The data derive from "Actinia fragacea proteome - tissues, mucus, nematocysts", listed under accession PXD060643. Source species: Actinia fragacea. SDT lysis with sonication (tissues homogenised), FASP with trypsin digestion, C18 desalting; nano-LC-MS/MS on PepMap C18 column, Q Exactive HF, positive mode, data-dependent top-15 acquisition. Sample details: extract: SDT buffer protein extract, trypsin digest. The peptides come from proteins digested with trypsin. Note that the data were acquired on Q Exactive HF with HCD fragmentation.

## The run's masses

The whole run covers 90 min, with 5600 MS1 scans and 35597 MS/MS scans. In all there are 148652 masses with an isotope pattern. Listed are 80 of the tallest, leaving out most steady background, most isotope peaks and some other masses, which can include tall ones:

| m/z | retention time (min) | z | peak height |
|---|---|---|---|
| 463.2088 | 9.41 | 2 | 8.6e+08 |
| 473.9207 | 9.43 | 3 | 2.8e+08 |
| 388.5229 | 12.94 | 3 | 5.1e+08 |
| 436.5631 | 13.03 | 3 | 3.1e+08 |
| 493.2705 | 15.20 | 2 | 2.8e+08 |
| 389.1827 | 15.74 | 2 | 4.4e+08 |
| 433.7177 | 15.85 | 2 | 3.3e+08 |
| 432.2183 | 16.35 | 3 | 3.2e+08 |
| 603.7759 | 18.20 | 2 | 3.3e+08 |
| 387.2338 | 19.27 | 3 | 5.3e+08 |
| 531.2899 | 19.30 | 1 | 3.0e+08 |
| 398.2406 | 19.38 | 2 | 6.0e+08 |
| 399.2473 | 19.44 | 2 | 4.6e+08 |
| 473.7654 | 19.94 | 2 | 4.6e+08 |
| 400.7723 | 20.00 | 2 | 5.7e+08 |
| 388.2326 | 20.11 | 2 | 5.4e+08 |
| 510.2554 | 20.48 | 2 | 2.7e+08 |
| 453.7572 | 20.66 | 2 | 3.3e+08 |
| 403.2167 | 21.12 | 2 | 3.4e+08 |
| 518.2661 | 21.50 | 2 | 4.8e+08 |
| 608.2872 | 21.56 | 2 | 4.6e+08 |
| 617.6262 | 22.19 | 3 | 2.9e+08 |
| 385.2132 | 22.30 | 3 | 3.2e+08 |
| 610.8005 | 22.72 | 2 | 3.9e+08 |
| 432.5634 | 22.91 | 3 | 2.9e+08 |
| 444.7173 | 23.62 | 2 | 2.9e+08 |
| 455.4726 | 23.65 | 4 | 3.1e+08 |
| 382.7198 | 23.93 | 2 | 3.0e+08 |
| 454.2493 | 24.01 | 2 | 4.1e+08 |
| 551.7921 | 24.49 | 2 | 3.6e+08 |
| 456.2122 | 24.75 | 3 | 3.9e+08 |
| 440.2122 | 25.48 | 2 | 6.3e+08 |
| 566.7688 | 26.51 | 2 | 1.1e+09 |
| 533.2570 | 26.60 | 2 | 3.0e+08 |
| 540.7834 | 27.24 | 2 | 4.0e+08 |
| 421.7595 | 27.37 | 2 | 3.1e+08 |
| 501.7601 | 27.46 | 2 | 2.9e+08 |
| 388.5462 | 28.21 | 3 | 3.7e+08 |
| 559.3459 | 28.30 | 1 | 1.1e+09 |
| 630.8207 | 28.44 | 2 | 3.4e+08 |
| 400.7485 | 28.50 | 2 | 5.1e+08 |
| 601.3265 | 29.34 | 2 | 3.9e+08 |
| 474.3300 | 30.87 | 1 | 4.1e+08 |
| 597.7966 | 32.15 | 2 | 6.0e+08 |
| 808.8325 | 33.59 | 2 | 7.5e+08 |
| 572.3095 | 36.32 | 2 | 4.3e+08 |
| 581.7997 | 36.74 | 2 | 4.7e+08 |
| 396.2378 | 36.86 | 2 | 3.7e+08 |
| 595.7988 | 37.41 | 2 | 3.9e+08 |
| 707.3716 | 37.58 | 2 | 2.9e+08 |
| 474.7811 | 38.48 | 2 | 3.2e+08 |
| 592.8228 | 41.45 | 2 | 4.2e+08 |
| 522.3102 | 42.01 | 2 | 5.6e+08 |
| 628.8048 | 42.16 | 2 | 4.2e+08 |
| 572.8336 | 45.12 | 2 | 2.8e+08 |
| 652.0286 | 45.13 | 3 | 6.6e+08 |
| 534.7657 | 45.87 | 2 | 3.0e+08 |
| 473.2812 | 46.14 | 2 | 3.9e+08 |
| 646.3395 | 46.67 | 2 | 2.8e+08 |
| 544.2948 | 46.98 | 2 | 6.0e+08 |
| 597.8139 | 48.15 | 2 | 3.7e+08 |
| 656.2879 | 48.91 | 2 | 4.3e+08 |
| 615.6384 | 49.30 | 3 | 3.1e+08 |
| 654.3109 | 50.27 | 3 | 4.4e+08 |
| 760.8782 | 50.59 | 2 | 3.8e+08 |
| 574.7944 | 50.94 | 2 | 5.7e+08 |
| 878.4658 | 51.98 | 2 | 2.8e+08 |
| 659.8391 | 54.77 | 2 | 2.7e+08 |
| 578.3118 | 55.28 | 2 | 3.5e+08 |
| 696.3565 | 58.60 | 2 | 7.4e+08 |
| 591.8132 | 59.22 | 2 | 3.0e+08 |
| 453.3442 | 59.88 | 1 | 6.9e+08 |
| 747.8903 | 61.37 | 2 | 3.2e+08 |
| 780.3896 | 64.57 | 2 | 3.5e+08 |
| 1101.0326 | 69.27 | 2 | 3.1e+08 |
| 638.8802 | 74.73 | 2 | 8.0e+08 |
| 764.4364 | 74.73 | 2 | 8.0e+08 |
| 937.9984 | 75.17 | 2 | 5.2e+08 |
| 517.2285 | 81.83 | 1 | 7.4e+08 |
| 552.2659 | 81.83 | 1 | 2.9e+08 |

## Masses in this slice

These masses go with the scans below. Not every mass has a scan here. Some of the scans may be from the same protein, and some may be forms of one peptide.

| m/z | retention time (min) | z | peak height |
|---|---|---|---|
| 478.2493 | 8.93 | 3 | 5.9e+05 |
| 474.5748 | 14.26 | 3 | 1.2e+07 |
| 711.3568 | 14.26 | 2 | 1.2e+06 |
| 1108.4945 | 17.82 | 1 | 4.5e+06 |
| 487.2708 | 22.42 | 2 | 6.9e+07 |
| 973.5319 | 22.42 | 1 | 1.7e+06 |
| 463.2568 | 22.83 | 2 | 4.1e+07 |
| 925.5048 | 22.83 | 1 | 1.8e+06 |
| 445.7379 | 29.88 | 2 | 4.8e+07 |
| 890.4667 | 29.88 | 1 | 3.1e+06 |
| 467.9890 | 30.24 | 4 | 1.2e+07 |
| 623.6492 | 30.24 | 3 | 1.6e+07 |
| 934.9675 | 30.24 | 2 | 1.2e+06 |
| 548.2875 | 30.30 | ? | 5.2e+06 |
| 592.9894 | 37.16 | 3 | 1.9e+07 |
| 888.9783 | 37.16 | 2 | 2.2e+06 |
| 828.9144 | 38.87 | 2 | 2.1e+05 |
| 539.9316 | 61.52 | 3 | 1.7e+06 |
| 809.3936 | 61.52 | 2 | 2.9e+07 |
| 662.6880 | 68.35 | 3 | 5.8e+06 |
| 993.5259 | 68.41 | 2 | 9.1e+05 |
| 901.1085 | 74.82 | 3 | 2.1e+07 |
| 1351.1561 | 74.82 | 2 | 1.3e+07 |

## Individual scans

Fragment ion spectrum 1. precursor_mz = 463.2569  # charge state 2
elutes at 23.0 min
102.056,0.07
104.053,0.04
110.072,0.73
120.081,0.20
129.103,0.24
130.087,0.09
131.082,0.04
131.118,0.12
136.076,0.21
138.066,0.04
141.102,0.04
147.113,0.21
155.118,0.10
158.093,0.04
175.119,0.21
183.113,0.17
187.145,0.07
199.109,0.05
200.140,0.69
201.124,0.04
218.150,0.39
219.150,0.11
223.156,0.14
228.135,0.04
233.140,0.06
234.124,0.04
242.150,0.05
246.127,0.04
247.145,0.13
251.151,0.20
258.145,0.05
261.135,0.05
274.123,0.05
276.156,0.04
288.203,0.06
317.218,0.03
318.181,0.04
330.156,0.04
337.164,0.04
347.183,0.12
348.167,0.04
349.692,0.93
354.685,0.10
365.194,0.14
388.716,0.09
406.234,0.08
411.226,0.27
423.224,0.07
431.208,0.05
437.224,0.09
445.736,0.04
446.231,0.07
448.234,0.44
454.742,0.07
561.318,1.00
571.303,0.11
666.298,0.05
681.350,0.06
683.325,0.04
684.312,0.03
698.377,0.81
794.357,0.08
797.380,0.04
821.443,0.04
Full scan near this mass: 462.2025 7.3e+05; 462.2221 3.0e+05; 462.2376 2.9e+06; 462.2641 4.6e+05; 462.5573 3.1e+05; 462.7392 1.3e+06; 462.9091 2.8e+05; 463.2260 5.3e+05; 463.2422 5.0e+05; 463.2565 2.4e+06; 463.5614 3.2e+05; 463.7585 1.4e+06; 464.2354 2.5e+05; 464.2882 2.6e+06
Suggested sequence: NLHLC[Carbamidomethyl]IR - secure
Labelled peaks: 110.072 (H immonium); 158.093 (y1-NH3); 175.119 (y1); 200.140 (a2); 223.156 (internal LH-CO); 228.135 (b2); 246.127 (internal LC[Carbamidomethyl]-CO); 251.151 (internal LH); 274.123 (internal LC[Carbamidomethyl]); 288.203 (y2); 347.183 (b3-H2O); 348.167 (b3-NH3); 349.692 (y5 2+); 365.194 (b3); 406.234 (y6 2+); 431.208 (y3-NH3); 448.234 (y3); 454.742 (prec-NH3 2+); 561.318 (y4); 681.350 (y5-NH3); 698.377 (y5)

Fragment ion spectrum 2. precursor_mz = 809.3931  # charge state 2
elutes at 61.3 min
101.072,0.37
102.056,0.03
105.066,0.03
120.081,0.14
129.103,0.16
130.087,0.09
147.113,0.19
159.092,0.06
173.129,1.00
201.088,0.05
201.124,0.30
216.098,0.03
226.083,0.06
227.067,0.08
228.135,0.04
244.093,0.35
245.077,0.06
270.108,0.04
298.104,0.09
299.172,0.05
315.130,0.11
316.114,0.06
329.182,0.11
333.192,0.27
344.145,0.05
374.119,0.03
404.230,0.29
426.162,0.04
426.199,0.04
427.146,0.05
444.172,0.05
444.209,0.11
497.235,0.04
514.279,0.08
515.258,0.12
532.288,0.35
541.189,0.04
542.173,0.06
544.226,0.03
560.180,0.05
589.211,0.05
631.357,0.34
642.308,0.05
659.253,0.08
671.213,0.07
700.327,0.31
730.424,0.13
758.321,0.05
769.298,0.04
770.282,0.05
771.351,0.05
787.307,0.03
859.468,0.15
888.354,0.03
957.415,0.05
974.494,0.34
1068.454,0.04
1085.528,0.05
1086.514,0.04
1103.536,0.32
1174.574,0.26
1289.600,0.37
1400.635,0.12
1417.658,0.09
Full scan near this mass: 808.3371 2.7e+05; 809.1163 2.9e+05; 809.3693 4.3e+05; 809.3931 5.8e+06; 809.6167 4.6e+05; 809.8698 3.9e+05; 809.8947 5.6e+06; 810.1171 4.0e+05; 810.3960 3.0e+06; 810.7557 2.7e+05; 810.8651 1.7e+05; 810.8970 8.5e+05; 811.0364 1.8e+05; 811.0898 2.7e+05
Suggested sequence: SIQDAEDEVVQAWK - secure
Labelled peaks: 101.072 (Q immonium); 102.056 (E immonium); 129.103 (y1-H2O); 130.087 (y1-NH3); 147.113 (y1); 159.092 (W immonium); 173.129 (a2); 201.088 (internal AE); 201.124 (b2); 216.098 (internal QD-CO); 227.067 (internal ED-H2O); 228.135 (internal VQ); 244.093 (internal QD); 245.077 (internal ED); 298.104 (internal DAE-H2O); 299.172 (internal VQA); 315.130 (internal QDA); 316.114 (internal DAE); 329.182 (b3); 333.192 (y2); 344.145 (internal DEV); 374.119 (internal EDE); 404.230 (y3); 426.199 (b4-H2O); 444.172 (internal QDAE); 444.209 (b4); 497.235 (b5-H2O); 514.279 (y4-H2O); 515.258 (y4-NH3); 532.288 (y4); 631.357 (y5); 700.327 (y12-H2O 2+); 730.424 (y6); 859.468 (y7); 888.354 (b8); 974.494 (y8); 1085.528 (y9-H2O); 1103.536 (y9); 1174.574 (y10); 1289.600 (y11); 1400.635 (y12-NH3); 1417.658 (y12)

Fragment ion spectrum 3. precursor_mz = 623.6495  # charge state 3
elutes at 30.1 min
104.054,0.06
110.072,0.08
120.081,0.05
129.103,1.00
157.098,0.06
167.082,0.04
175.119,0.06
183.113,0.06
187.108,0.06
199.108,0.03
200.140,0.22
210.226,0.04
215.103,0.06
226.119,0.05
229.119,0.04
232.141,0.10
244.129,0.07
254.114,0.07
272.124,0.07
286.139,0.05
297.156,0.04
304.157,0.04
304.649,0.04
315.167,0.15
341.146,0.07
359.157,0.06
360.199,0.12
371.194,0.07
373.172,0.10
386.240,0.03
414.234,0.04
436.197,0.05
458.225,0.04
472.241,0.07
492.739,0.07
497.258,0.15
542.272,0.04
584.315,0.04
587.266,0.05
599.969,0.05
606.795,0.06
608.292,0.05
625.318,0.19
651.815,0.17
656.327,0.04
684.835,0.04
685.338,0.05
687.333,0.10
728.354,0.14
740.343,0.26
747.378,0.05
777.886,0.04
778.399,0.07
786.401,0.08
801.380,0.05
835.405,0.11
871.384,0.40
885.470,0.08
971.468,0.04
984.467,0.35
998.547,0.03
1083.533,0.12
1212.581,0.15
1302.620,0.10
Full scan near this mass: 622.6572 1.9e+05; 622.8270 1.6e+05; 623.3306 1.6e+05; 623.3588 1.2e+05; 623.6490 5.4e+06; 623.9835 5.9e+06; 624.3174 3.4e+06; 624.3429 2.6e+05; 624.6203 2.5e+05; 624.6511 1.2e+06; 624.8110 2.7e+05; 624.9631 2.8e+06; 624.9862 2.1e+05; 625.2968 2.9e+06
Suggested sequence: AKDVSGVEVLMDQHQGR - secure
Labelled peaks: 104.054 (M immonium); 110.072 (H immonium); 129.103 (internal GV-CO); 157.098 (internal GV); 175.119 (y1); 183.113 (b2-NH3); 187.108 (internal VS); 199.108 (b4-NH3 2+); 200.140 (b2); 215.103 (internal DV); 229.119 (internal VE); 232.141 (y2); 244.129 (internal KD); 286.139 (internal GVE); 297.156 (b3-H2O); 304.649 (y5-NH3 2+); 315.167 (b3); 359.157 (internal DVSG); 360.199 (y3); 373.172 (internal SGVE); 386.240 (a4); 414.234 (b4); 436.197 (y7 2+); 492.739 (y8 2+); 497.258 (y4); 542.272 (y9 2+); 599.969 (y16 3+); 606.795 (y10 2+); 608.292 (y5-NH3); 625.318 (y5); 656.327 (y11 2+); 684.835 (y12 2+); 685.338 (y12 2+ isotope); 728.354 (y13 2+); 740.343 (y6); 777.886 (y14 2+); 786.401 (b8); 835.405 (y15 2+); 871.384 (y7); 885.470 (b9); 984.467 (y8); 998.547 (b10); 1083.533 (y9); 1212.581 (y10)

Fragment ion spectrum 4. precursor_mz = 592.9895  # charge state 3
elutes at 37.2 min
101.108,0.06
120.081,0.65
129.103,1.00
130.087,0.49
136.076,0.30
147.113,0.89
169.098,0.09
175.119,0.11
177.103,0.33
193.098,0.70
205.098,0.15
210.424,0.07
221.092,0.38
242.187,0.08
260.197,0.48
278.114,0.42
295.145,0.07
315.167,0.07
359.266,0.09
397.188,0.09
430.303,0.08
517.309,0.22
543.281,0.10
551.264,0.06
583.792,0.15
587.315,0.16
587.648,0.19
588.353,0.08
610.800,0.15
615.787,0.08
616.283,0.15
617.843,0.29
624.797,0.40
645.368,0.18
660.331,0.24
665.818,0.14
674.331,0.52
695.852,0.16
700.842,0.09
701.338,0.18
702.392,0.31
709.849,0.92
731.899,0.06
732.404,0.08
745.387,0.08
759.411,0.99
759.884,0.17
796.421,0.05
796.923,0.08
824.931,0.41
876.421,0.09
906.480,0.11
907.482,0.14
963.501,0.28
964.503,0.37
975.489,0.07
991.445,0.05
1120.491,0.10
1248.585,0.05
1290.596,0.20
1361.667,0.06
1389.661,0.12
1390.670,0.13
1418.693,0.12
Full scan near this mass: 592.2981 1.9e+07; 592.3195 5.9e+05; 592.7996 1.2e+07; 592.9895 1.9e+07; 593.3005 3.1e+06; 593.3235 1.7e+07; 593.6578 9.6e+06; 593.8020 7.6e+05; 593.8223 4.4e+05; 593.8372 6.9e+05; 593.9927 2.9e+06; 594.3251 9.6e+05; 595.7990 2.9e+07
Suggested sequence: unknown

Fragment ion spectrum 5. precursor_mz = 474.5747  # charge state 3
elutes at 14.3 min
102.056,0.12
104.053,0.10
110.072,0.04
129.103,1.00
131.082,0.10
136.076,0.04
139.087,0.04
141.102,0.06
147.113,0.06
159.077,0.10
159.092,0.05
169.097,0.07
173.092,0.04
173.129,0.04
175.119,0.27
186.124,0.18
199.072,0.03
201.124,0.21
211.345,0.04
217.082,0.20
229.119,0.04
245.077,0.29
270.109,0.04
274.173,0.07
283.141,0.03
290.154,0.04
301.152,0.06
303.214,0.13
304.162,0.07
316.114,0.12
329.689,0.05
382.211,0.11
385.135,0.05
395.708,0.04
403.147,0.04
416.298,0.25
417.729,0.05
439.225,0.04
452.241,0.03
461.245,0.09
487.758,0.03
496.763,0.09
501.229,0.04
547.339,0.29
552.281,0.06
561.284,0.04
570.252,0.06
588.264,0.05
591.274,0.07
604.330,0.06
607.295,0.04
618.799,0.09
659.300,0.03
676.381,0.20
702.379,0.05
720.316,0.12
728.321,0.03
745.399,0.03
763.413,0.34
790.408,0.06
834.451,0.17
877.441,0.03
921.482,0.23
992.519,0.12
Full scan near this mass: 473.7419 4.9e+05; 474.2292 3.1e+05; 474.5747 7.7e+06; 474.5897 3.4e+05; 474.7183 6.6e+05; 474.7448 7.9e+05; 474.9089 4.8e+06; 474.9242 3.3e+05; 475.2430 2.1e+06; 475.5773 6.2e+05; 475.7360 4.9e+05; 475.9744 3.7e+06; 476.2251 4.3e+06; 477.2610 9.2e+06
Suggested sequence: GKDEASASEMLKR - secure
Labelled peaks: 102.056 (E immonium); 104.053 (M immonium); 131.082 (internal AS-CO); 159.077 (internal AS); 169.097 (b2-NH3); 175.119 (y1); 186.124 (b2); 199.072 (internal SE-H2O); 217.082 (internal SE); 245.077 (internal DE); 274.173 (y4 2+); 283.141 (b3-H2O); 301.152 (b3); 303.214 (y2); 316.114 (internal DEA); 329.689 (y5-H2O 2+); 382.211 (y6 2+); 403.147 (internal DEAS); 416.298 (y3); 417.729 (y7 2+); 452.241 (y8-H2O 2+); 461.245 (y8 2+); 487.758 (y9-H2O 2+); 496.763 (y9 2+); 501.229 (b5); 547.339 (y4); 552.281 (y10-H2O 2+); 561.284 (y10 2+); 570.252 (b6-H2O); 588.264 (b6); 618.799 (y11 2+); 659.300 (b7); 676.381 (y5); 728.321 (b8-H2O); 745.399 (y6-H2O); 763.413 (y6); 834.451 (y7); 921.482 (y8); 992.519 (y9)

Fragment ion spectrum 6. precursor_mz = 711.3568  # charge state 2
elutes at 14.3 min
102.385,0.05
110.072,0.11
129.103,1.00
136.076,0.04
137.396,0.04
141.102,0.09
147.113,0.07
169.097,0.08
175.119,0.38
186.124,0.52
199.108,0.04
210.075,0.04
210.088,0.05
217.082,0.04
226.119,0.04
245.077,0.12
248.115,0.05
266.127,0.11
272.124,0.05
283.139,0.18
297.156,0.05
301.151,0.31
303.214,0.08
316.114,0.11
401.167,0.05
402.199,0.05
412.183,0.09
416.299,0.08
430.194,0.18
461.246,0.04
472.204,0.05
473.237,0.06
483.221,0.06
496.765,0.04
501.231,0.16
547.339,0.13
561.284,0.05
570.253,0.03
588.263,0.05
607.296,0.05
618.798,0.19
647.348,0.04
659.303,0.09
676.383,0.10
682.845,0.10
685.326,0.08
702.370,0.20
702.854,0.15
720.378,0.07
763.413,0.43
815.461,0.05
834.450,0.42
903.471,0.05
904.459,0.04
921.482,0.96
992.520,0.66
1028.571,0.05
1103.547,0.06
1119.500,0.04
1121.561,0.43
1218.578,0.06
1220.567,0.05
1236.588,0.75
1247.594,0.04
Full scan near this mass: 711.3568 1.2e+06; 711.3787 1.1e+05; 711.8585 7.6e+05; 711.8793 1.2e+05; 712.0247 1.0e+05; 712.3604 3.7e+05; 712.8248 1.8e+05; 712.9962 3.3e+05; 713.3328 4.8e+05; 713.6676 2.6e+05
Same neutral mass as scan 5, in a different charge state and at about the same time. Recurring here: that scan's y6, y7, y8, y8 2+, y9, y9 2+, y10 2+ and y11 2+.
Suggested sequence: GKDEASASEMLKR - secure
Labelled peaks: 169.097 (b2-NH3); 175.119 (y1); 186.124 (b2); 217.082 (internal SE); 245.077 (internal DE); 283.139 (b3-H2O); 301.151 (b3); 303.214 (y2); 316.114 (internal DEA); 402.199 (a4); 412.183 (b4-H2O); 416.299 (y3); 430.194 (b4); 461.246 (y8 2+); 473.237 (a5); 483.221 (b5-H2O); 496.765 (y9 2+); 501.231 (b5); 547.339 (y4); 561.284 (y10 2+); 570.253 (b6-H2O); 588.263 (b6); 618.798 (y11 2+); 659.303 (b7); 676.383 (y5); 682.845 (y12 2+); 763.413 (y6); 834.450 (y7); 903.471 (y8-H2O); 904.459 (y8-NH3); 921.482 (y8); 992.520 (y9); 1103.547 (y10-H2O); 1119.500 (b11); 1121.561 (y10); 1218.578 (y11-H2O); 1236.588 (y11); 1247.594 (b12)
Probable co-eluting peptide: GAHQNVIPASTGAAK (2+), giving 147.113 (y1); 266.127 (b3); 607.296 (b6); 720.378 (b7); 815.461 (y9); 1028.571 (y11)

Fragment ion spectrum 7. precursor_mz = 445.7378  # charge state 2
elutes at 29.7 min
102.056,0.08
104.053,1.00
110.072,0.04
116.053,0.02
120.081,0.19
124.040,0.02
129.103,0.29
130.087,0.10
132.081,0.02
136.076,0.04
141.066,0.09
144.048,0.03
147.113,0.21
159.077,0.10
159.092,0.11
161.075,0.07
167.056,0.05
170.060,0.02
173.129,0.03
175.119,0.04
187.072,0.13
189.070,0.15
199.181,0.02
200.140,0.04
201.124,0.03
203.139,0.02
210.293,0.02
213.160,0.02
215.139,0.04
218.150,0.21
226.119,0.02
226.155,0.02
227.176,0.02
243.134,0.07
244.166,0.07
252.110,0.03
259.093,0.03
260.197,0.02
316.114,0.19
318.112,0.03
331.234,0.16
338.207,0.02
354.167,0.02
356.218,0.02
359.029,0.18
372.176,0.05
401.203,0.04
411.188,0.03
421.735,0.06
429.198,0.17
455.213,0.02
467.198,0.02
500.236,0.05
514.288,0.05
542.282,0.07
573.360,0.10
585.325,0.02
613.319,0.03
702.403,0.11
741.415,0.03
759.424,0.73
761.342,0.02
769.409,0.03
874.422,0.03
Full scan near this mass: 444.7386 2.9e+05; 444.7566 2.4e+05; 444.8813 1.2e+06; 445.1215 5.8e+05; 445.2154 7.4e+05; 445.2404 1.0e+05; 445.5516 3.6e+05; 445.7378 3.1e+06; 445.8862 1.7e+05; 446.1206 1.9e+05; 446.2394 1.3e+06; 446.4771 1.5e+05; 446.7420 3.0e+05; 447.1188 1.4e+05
Suggested sequence: MGEELLAK - secure
Labelled peaks: 102.056 (E immonium); 104.053 (M immonium); 129.103 (y1-H2O); 130.087 (y1-NH3); 147.113 (y1); 159.077 (internal GE-CO); 161.075 (a2); 187.072 (internal GE); 189.070 (b2); 199.181 (internal LL-CO); 200.140 (y2-H2O); 201.124 (y2-NH3); 215.139 (internal EL-CO); 218.150 (y2); 227.176 (internal LL); 243.134 (internal EL); 259.093 (internal EE); 316.114 (internal GEE); 318.112 (b3); 331.234 (y3); 338.207 (internal ELL-H2O); 354.167 (internal EEL-H2O); 356.218 (internal ELL); 372.176 (internal EEL); 429.198 (internal GEEL); 573.360 (y5); 702.403 (y6); 741.415 (y7-H2O); 759.424 (y7)

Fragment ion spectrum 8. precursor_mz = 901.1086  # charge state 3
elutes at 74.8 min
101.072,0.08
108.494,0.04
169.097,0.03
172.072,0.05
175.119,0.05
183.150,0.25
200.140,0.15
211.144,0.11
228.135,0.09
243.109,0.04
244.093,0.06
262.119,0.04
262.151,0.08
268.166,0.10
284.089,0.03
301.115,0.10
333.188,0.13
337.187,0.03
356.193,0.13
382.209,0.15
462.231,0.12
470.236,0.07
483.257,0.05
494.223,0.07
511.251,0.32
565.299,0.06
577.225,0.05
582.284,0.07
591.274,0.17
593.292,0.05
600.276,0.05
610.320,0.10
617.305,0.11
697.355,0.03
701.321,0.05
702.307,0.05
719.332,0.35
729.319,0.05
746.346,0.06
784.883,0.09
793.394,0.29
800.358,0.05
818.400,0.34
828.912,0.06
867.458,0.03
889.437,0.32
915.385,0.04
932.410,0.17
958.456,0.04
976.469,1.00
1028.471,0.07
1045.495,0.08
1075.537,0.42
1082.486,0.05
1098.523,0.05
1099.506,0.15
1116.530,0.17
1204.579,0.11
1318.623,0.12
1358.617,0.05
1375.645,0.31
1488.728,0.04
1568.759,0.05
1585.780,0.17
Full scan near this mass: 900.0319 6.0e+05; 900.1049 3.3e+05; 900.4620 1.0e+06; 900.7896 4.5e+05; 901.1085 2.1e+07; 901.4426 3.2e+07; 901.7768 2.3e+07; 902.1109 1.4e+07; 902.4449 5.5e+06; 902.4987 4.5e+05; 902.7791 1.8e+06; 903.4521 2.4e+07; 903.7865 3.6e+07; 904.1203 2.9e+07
Suggested sequence: NLQNFEADLAPIGNEVSAVQEEASR - secure
Labelled peaks: 101.072 (Q immonium); 169.097 (internal AP); 172.072 (internal GN); 175.119 (y1); 183.150 (internal PI-CO); 200.140 (a2); 211.144 (internal PI); 228.135 (b2); 243.109 (internal QN); 244.093 (internal NE); 262.119 (internal NF); 262.151 (y2); 268.166 (internal PIG); 301.115 (internal GNE); 333.188 (y3); 356.193 (b3); 382.209 (internal PIGN); 462.231 (y4); 470.236 (b4); 511.251 (internal PIGNE); 591.274 (y5); 600.276 (b5-NH3); 610.320 (internal PIGNEV); 617.305 (b5); 701.321 (y6-H2O); 702.307 (y6-NH3); 719.332 (y6); 729.319 (b6-NH3); 746.346 (b6); 784.883 (y15-NH3 2+); 793.394 (y15 2+); 800.358 (b7-NH3); 818.400 (y7); 828.912 (y16 2+); 889.437 (y8); 915.385 (b8-NH3); 932.410 (b8); 958.456 (y9-H2O); 976.469 (y9); 1028.471 (b9-NH3); 1045.495 (b9); 1075.537 (y10); 1098.523 (b10-H2O); 1099.506 (b10-NH3); 1116.530 (b10); 1204.579 (y11); 1318.623 (y12); 1358.617 (y13-NH3); 1375.645 (y13); 1488.728 (y14); 1568.759 (y15-NH3); 1585.780 (y15)

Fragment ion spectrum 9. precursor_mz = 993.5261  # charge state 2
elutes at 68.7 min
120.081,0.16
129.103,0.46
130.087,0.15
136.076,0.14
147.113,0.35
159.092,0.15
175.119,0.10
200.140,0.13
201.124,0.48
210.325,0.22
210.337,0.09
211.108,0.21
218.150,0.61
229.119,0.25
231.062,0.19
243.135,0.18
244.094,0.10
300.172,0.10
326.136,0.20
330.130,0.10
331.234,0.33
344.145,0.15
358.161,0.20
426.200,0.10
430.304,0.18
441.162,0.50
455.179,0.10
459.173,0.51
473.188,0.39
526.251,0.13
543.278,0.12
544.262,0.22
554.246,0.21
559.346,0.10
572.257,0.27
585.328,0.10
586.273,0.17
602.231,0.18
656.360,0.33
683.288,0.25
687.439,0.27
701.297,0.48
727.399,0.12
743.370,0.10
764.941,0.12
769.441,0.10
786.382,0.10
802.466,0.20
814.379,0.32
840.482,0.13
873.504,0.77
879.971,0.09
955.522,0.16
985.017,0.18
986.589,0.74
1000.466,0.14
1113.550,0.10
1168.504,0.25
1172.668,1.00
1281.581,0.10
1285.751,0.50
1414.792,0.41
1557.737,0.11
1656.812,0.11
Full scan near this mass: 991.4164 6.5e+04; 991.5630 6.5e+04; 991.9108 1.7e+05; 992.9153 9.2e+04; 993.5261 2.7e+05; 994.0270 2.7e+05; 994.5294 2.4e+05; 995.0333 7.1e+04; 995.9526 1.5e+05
Suggested sequence: EVDDLELWIADKEVIAK - secure
Labelled peaks: 129.103 (y1-H2O); 130.087 (y1-NH3); 147.113 (y1); 159.092 (W immonium); 200.140 (y2-H2O); 201.124 (a2); 211.108 (b2-H2O); 218.150 (y2); 229.119 (b2); 231.062 (internal DD); 243.135 (internal LE); 300.172 (internal LW); 326.136 (b3-H2O); 330.130 (internal VDD); 331.234 (y3); 344.145 (b3); 358.161 (internal DLE); 430.304 (y4); 441.162 (b4-H2O); 459.173 (b4); 473.188 (internal DDLE); 544.262 (a5); 554.246 (b5-H2O); 559.346 (y5); 572.257 (b5); 683.288 (b6-H2O); 687.439 (y6); 701.297 (b6); 802.466 (y7); 814.379 (b7); 873.504 (y8); 985.017 (prec-NH3 2+); 986.589 (y9); 1000.466 (b8); 1113.550 (b9); 1172.668 (y10); 1285.751 (y11); 1414.792 (y12)

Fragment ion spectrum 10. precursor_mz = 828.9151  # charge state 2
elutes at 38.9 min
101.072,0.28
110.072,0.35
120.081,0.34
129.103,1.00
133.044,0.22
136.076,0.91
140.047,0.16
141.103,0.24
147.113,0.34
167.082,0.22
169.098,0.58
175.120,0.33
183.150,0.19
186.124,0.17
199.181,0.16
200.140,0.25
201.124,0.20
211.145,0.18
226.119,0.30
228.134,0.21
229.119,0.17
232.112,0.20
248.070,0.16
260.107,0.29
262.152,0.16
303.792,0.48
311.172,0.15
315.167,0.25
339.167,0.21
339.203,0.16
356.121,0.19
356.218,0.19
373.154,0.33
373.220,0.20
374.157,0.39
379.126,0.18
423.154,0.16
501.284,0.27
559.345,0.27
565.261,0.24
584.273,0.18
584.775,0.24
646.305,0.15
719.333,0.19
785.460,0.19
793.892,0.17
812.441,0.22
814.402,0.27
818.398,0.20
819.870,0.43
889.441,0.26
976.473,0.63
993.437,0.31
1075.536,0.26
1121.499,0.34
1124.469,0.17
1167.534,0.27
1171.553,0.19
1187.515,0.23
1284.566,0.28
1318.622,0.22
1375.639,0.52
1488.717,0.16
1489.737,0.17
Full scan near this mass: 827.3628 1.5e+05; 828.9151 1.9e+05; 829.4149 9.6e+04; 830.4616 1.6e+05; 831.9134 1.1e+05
Against scan 8, the neutral mass is about 1044.49 Da lighter. Shared peaks include scan 8's y6, y7, y8, y9, y10, y12, y13 and y14.
Suggested sequence: APIGNEVSAVQEEASR - secure
Labelled peaks: 101.072 (Q immonium); 141.103 (a2); 169.098 (b2); 175.120 (y1); 262.152 (y2); 339.203 (b4); 565.261 (b6-NH3); 719.333 (y6); 818.398 (y7); 889.441 (y8); 976.473 (y9); 1075.536 (y10); 1318.622 (y12); 1375.639 (y13); 1488.717 (y14)

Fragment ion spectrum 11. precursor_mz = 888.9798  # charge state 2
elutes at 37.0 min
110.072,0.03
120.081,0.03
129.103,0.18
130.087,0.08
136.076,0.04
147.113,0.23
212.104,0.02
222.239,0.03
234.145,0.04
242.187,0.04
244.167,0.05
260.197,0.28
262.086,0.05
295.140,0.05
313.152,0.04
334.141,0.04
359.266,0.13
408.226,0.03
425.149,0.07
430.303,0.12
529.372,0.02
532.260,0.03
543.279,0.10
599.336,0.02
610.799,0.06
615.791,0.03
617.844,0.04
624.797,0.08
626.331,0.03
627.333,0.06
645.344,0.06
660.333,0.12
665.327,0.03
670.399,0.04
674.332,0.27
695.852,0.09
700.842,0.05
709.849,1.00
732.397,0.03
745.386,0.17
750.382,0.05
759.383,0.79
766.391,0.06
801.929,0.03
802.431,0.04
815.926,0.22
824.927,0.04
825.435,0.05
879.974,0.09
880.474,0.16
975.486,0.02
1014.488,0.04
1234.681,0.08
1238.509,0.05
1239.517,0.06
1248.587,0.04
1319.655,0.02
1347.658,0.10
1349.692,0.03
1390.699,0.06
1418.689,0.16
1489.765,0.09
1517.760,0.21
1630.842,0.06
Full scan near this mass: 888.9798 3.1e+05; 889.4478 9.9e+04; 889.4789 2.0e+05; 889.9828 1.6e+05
Suggested sequence: unknown

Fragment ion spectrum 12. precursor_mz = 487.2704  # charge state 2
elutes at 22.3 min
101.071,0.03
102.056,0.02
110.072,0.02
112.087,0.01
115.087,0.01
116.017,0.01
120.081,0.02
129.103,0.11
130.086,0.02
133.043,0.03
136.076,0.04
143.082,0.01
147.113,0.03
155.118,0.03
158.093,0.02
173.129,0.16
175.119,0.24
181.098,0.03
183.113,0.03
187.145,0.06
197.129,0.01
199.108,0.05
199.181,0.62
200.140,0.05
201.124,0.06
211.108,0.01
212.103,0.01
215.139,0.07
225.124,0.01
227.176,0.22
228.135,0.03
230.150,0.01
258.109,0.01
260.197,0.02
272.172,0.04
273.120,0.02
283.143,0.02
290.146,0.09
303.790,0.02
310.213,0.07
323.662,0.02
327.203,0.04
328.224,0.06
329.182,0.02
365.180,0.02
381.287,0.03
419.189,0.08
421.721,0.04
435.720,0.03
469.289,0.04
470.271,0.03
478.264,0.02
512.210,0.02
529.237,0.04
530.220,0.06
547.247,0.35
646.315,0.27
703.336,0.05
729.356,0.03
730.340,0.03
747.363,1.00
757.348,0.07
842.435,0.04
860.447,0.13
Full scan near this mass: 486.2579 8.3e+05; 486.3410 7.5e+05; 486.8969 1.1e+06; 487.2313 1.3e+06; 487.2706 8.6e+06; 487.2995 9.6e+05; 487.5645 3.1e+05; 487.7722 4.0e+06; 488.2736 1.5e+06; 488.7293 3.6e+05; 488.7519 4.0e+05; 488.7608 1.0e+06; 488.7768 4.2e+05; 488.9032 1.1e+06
Suggested sequence: LLTVQEDR - secure
Labelled peaks: 101.071 (Q immonium); 102.056 (E immonium); 112.087 (R-NH3 immonium); 158.093 (y1-NH3); 173.129 (internal TV-CO); 175.119 (y1); 183.113 (internal TV-H2O); 187.145 (internal LT-CO); 197.129 (internal LT-H2O); 199.181 (a2); 200.140 (internal VQ-CO); 201.124 (internal TV); 215.139 (internal LT); 227.176 (b2); 228.135 (internal VQ); 258.109 (internal QE); 273.120 (y2-NH3); 290.146 (y2); 310.213 (b3-H2O); 323.662 (y5 2+); 328.224 (b3); 329.182 (internal TVQ); 365.180 (y6-H2O 2+); 419.189 (y3); 421.721 (y7-H2O 2+); 478.264 (prec-H2O 2+); 529.237 (y4-H2O); 530.220 (y4-NH3); 547.247 (y4); 646.315 (y5); 729.356 (y6-H2O); 730.340 (y6-NH3); 747.363 (y6); 842.435 (y7-H2O); 860.447 (y7)

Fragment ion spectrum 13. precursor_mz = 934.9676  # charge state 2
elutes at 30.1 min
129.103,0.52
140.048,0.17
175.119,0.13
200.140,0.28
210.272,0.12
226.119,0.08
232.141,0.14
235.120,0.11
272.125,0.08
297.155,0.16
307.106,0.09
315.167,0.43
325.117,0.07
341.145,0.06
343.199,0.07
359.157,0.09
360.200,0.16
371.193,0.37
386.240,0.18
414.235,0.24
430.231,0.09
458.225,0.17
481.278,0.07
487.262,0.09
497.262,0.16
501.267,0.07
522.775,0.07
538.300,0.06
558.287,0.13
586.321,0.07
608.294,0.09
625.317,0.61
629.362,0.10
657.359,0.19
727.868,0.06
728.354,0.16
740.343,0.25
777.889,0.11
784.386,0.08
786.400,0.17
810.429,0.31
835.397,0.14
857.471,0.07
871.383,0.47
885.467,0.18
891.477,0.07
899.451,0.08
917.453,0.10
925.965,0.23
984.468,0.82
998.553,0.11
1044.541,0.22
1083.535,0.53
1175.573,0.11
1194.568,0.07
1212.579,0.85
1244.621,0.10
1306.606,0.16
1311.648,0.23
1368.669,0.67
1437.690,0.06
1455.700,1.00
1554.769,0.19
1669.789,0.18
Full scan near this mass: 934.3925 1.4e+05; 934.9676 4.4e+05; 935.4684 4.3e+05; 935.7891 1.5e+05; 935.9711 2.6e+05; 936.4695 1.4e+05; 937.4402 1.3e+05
The same neutral mass as scan 3, at another charge and at about the same time. Recurring here: scan 3's y6, y7, y8, y9, y10, y13 2+, y14 2+ and y15 2+.
Suggested sequence: AKDVSGVEVLMDQHQGR - secure
Labelled peaks: 175.119 (y1); 200.140 (b2); 232.141 (y2); 297.155 (b3-H2O); 315.167 (b3); 343.199 (internal KDV); 359.157 (internal DVSG); 360.200 (y3); 386.240 (a4); 414.235 (b4); 430.231 (internal KDVS); 497.262 (y4); 501.267 (b5); 558.287 (b6); 608.294 (y5-NH3); 625.317 (y5); 629.362 (a7); 657.359 (b7); 728.354 (y13 2+); 740.343 (y6); 777.889 (y14 2+); 786.400 (b8); 835.397 (y15 2+); 857.471 (a9); 871.383 (y7); 885.467 (b9); 899.451 (y16 2+); 925.965 (prec-H2O 2+); 984.468 (y8); 998.553 (b10); 1083.535 (y9); 1194.568 (y10-H2O); 1212.579 (y10); 1244.621 (b12); 1311.648 (y11); 1368.669 (y12); 1437.690 (y13-H2O); 1455.700 (y13); 1554.769 (y14); 1669.789 (y15)

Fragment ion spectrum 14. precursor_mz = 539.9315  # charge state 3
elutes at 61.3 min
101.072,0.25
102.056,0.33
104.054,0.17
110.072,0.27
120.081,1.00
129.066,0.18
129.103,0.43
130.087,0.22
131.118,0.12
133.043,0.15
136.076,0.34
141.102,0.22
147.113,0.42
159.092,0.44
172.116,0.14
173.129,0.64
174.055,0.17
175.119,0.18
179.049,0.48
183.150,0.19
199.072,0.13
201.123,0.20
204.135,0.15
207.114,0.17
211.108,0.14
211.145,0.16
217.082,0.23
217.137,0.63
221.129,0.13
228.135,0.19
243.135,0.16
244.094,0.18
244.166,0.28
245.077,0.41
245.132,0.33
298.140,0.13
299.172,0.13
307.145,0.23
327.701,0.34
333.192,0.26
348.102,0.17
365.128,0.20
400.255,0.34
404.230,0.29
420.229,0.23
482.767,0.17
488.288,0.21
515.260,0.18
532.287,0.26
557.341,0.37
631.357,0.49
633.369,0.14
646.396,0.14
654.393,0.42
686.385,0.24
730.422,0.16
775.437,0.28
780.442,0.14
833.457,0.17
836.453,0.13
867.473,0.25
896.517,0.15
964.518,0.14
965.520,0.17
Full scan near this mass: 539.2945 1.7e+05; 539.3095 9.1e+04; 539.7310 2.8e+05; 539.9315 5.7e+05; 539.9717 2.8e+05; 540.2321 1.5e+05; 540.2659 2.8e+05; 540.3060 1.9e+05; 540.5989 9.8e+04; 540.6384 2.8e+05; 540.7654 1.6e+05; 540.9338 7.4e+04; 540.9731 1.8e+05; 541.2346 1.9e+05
The same neutral mass as scan 2, in a different charge state and at about the same time. Shared peaks include scan 2's b2, y1, y2, y3, y4, y5 and y6.
Suggested sequence: SIQDAEDEVVQAWK - secure
Labelled peaks: 101.072 (Q immonium); 102.056 (E immonium); 129.103 (y1-H2O); 130.087 (y1-NH3); 147.113 (y1); 159.092 (W immonium); 173.129 (a2); 201.123 (b2); 299.172 (internal VQA); 333.192 (y2); 404.230 (y3); 515.260 (y4-NH3); 532.287 (y4); 631.357 (y5); 730.422 (y6)

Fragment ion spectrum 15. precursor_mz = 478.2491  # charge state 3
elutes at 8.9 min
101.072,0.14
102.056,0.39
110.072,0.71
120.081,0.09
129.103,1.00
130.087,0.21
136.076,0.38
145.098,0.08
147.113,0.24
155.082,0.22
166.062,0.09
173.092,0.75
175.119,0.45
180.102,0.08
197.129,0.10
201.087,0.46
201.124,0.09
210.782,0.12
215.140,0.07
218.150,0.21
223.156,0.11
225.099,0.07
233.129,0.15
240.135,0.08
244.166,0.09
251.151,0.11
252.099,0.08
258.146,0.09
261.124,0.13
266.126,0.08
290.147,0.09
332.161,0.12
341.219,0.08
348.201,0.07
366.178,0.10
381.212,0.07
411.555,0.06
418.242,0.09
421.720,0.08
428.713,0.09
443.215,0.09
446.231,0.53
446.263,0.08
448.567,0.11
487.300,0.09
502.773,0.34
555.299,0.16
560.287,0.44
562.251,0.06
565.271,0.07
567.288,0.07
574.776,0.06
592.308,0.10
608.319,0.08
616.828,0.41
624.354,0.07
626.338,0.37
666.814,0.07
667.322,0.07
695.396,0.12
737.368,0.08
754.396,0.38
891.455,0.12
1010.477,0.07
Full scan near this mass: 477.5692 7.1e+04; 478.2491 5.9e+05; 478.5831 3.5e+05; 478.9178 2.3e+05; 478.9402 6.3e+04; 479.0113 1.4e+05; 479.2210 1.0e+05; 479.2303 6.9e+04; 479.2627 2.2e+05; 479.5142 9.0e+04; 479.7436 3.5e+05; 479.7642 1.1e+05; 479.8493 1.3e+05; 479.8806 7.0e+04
Suggested sequence: AEIDIHQAHKDR - secure
Labelled peaks: 101.072 (Q immonium); 102.056 (E immonium); 110.072 (H immonium); 173.092 (a2); 175.119 (y1); 201.087 (b2); 223.156 (internal IH-CO); 251.151 (internal IH); 266.126 (internal HQ); 290.147 (y2); 366.178 (internal DIH); 411.555 (y10 3+); 418.242 (y3); 446.231 (y7 2+); 502.773 (y8 2+); 555.299 (y4); 560.287 (y9 2+); 616.828 (y10 2+); 626.338 (y5); 737.368 (y6-NH3); 754.396 (y6); 891.455 (y7)

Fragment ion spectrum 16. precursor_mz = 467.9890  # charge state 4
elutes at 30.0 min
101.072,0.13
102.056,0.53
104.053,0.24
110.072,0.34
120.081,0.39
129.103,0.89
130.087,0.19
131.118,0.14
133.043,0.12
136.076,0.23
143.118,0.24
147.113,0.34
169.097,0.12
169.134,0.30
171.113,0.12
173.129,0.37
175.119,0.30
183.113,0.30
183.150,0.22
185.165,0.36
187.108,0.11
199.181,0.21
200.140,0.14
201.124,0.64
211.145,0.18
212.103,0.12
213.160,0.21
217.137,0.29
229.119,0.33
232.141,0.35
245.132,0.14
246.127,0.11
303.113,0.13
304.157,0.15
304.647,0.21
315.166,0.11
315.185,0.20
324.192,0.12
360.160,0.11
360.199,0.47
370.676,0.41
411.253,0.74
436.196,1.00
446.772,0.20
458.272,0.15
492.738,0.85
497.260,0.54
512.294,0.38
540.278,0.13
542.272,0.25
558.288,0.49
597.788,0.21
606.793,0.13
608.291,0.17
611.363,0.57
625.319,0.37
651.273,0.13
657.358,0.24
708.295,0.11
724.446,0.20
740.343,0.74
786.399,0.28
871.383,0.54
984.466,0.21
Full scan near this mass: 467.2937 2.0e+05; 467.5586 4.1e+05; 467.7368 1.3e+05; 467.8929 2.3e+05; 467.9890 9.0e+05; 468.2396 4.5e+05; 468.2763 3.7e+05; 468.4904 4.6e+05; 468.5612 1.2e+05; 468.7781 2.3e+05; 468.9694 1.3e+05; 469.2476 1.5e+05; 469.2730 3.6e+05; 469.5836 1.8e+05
Same neutral mass as scan 3, in a different charge state and at about the same time. The peaks in common include that scan's y5, y6, y7, y7 2+, y8, y8 2+, y9 2+ and y10 2+.
Suggested sequence: AKDVSGVEVLMDQHQGR - secure
Labelled peaks: 101.072 (Q immonium); 102.056 (E immonium); 104.053 (M immonium); 110.072 (H immonium); 169.097 (internal VS-H2O); 175.119 (y1); 183.113 (b2-NH3); 185.165 (internal VL-CO); 187.108 (internal VS); 200.140 (b2); 201.124 (internal VE-CO); 213.160 (internal VL); 217.137 (internal LM-CO); 229.119 (internal VE); 232.141 (y2); 245.132 (internal LM); 304.647 (y5-NH3 2+); 315.166 (b3); 360.160 (internal LMD); 360.199 (y3); 370.676 (y6 2+); 436.196 (y7 2+); 492.738 (y8 2+); 497.260 (y4); 540.278 (b6-H2O); 542.272 (y9 2+); 558.288 (b6); 597.788 (y10-H2O 2+); 606.793 (y10 2+); 608.291 (y5-NH3); 625.319 (y5); 657.358 (b7); 740.343 (y6); 786.399 (b8); 871.383 (y7); 984.466 (y8)

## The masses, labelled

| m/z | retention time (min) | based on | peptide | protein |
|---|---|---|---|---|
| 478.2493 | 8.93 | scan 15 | AEIDIHQAHKDR | Spectrin beta chain (A0A6P8HCV3) |
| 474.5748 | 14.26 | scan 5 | GKDEASASEMLKR | Spectrin beta chain (A0A6P8HCV3) |
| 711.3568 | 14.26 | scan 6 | GKDEASASEMLKR | Spectrin beta chain (A0A6P8HCV3) |
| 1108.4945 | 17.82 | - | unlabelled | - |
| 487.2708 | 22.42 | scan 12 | LLTVQEDR | Spectrin beta chain (A0A6P8HCV3) |
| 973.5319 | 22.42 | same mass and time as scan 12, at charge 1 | LLTVQEDR | Spectrin beta chain (A0A6P8HCV3) |
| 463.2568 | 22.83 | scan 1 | NLHLC[Carbamidomethyl]IR | Spectrin beta chain (A0A6P8HCV3) |
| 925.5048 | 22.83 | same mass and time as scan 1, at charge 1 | NLHLC[Carbamidomethyl]IR | Spectrin beta chain (A0A6P8HCV3) |
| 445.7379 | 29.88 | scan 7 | MGEELLAK | Spectrin beta chain (A0A6P8HCV3) |
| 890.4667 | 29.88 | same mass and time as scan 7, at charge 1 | MGEELLAK | Spectrin beta chain (A0A6P8HCV3) |
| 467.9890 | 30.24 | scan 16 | AKDVSGVEVLMDQHQGR | Spectrin beta chain (A0A6P8HCV3) |
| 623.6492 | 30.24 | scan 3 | AKDVSGVEVLMDQHQGR | Spectrin beta chain (A0A6P8HCV3) |
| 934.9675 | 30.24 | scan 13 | AKDVSGVEVLMDQHQGR | Spectrin beta chain (A0A6P8HCV3) |
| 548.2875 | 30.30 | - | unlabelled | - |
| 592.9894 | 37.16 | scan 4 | unlabelled | - |
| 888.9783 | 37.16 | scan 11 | unlabelled | - |
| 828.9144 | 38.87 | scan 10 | APIGNEVSAVQEEASR | Spectrin beta chain (A0A6P8HCV3) |
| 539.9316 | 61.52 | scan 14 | SIQDAEDEVVQAWK | Spectrin beta chain (A0A6P8HCV3) |
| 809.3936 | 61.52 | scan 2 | SIQDAEDEVVQAWK | Spectrin beta chain (A0A6P8HCV3) |
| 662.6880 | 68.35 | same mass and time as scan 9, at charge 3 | EVDDLELWIADKEVIAK | Spectrin beta chain (A0A6P8HCV3) |
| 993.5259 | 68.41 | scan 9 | EVDDLELWIADKEVIAK | Spectrin beta chain (A0A6P8HCV3) |
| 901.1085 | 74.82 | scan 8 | NLQNFEADLAPIGNEVSAVQEEASR | Spectrin beta chain (A0A6P8HCV3) |
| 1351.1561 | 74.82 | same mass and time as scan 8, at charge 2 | NLQNFEADLAPIGNEVSAVQEEASR | Spectrin beta chain (A0A6P8HCV3) |

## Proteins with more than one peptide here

- Scans 1, 2, 3, 5, 6, 7, 8, 9, 10, 12, 13, 14, 15 and 16: 10 peptides of Spectrin beta chain (LOC116290061, A0A6P8HCV3, Actinia tenebrosa). These scans cover residues 1578-1589, 1666-1678, 1751-1767, 1890-1914, 1926-1946, 1985-2001, 2018-2025 and 2110-2117 of its 2363 residues.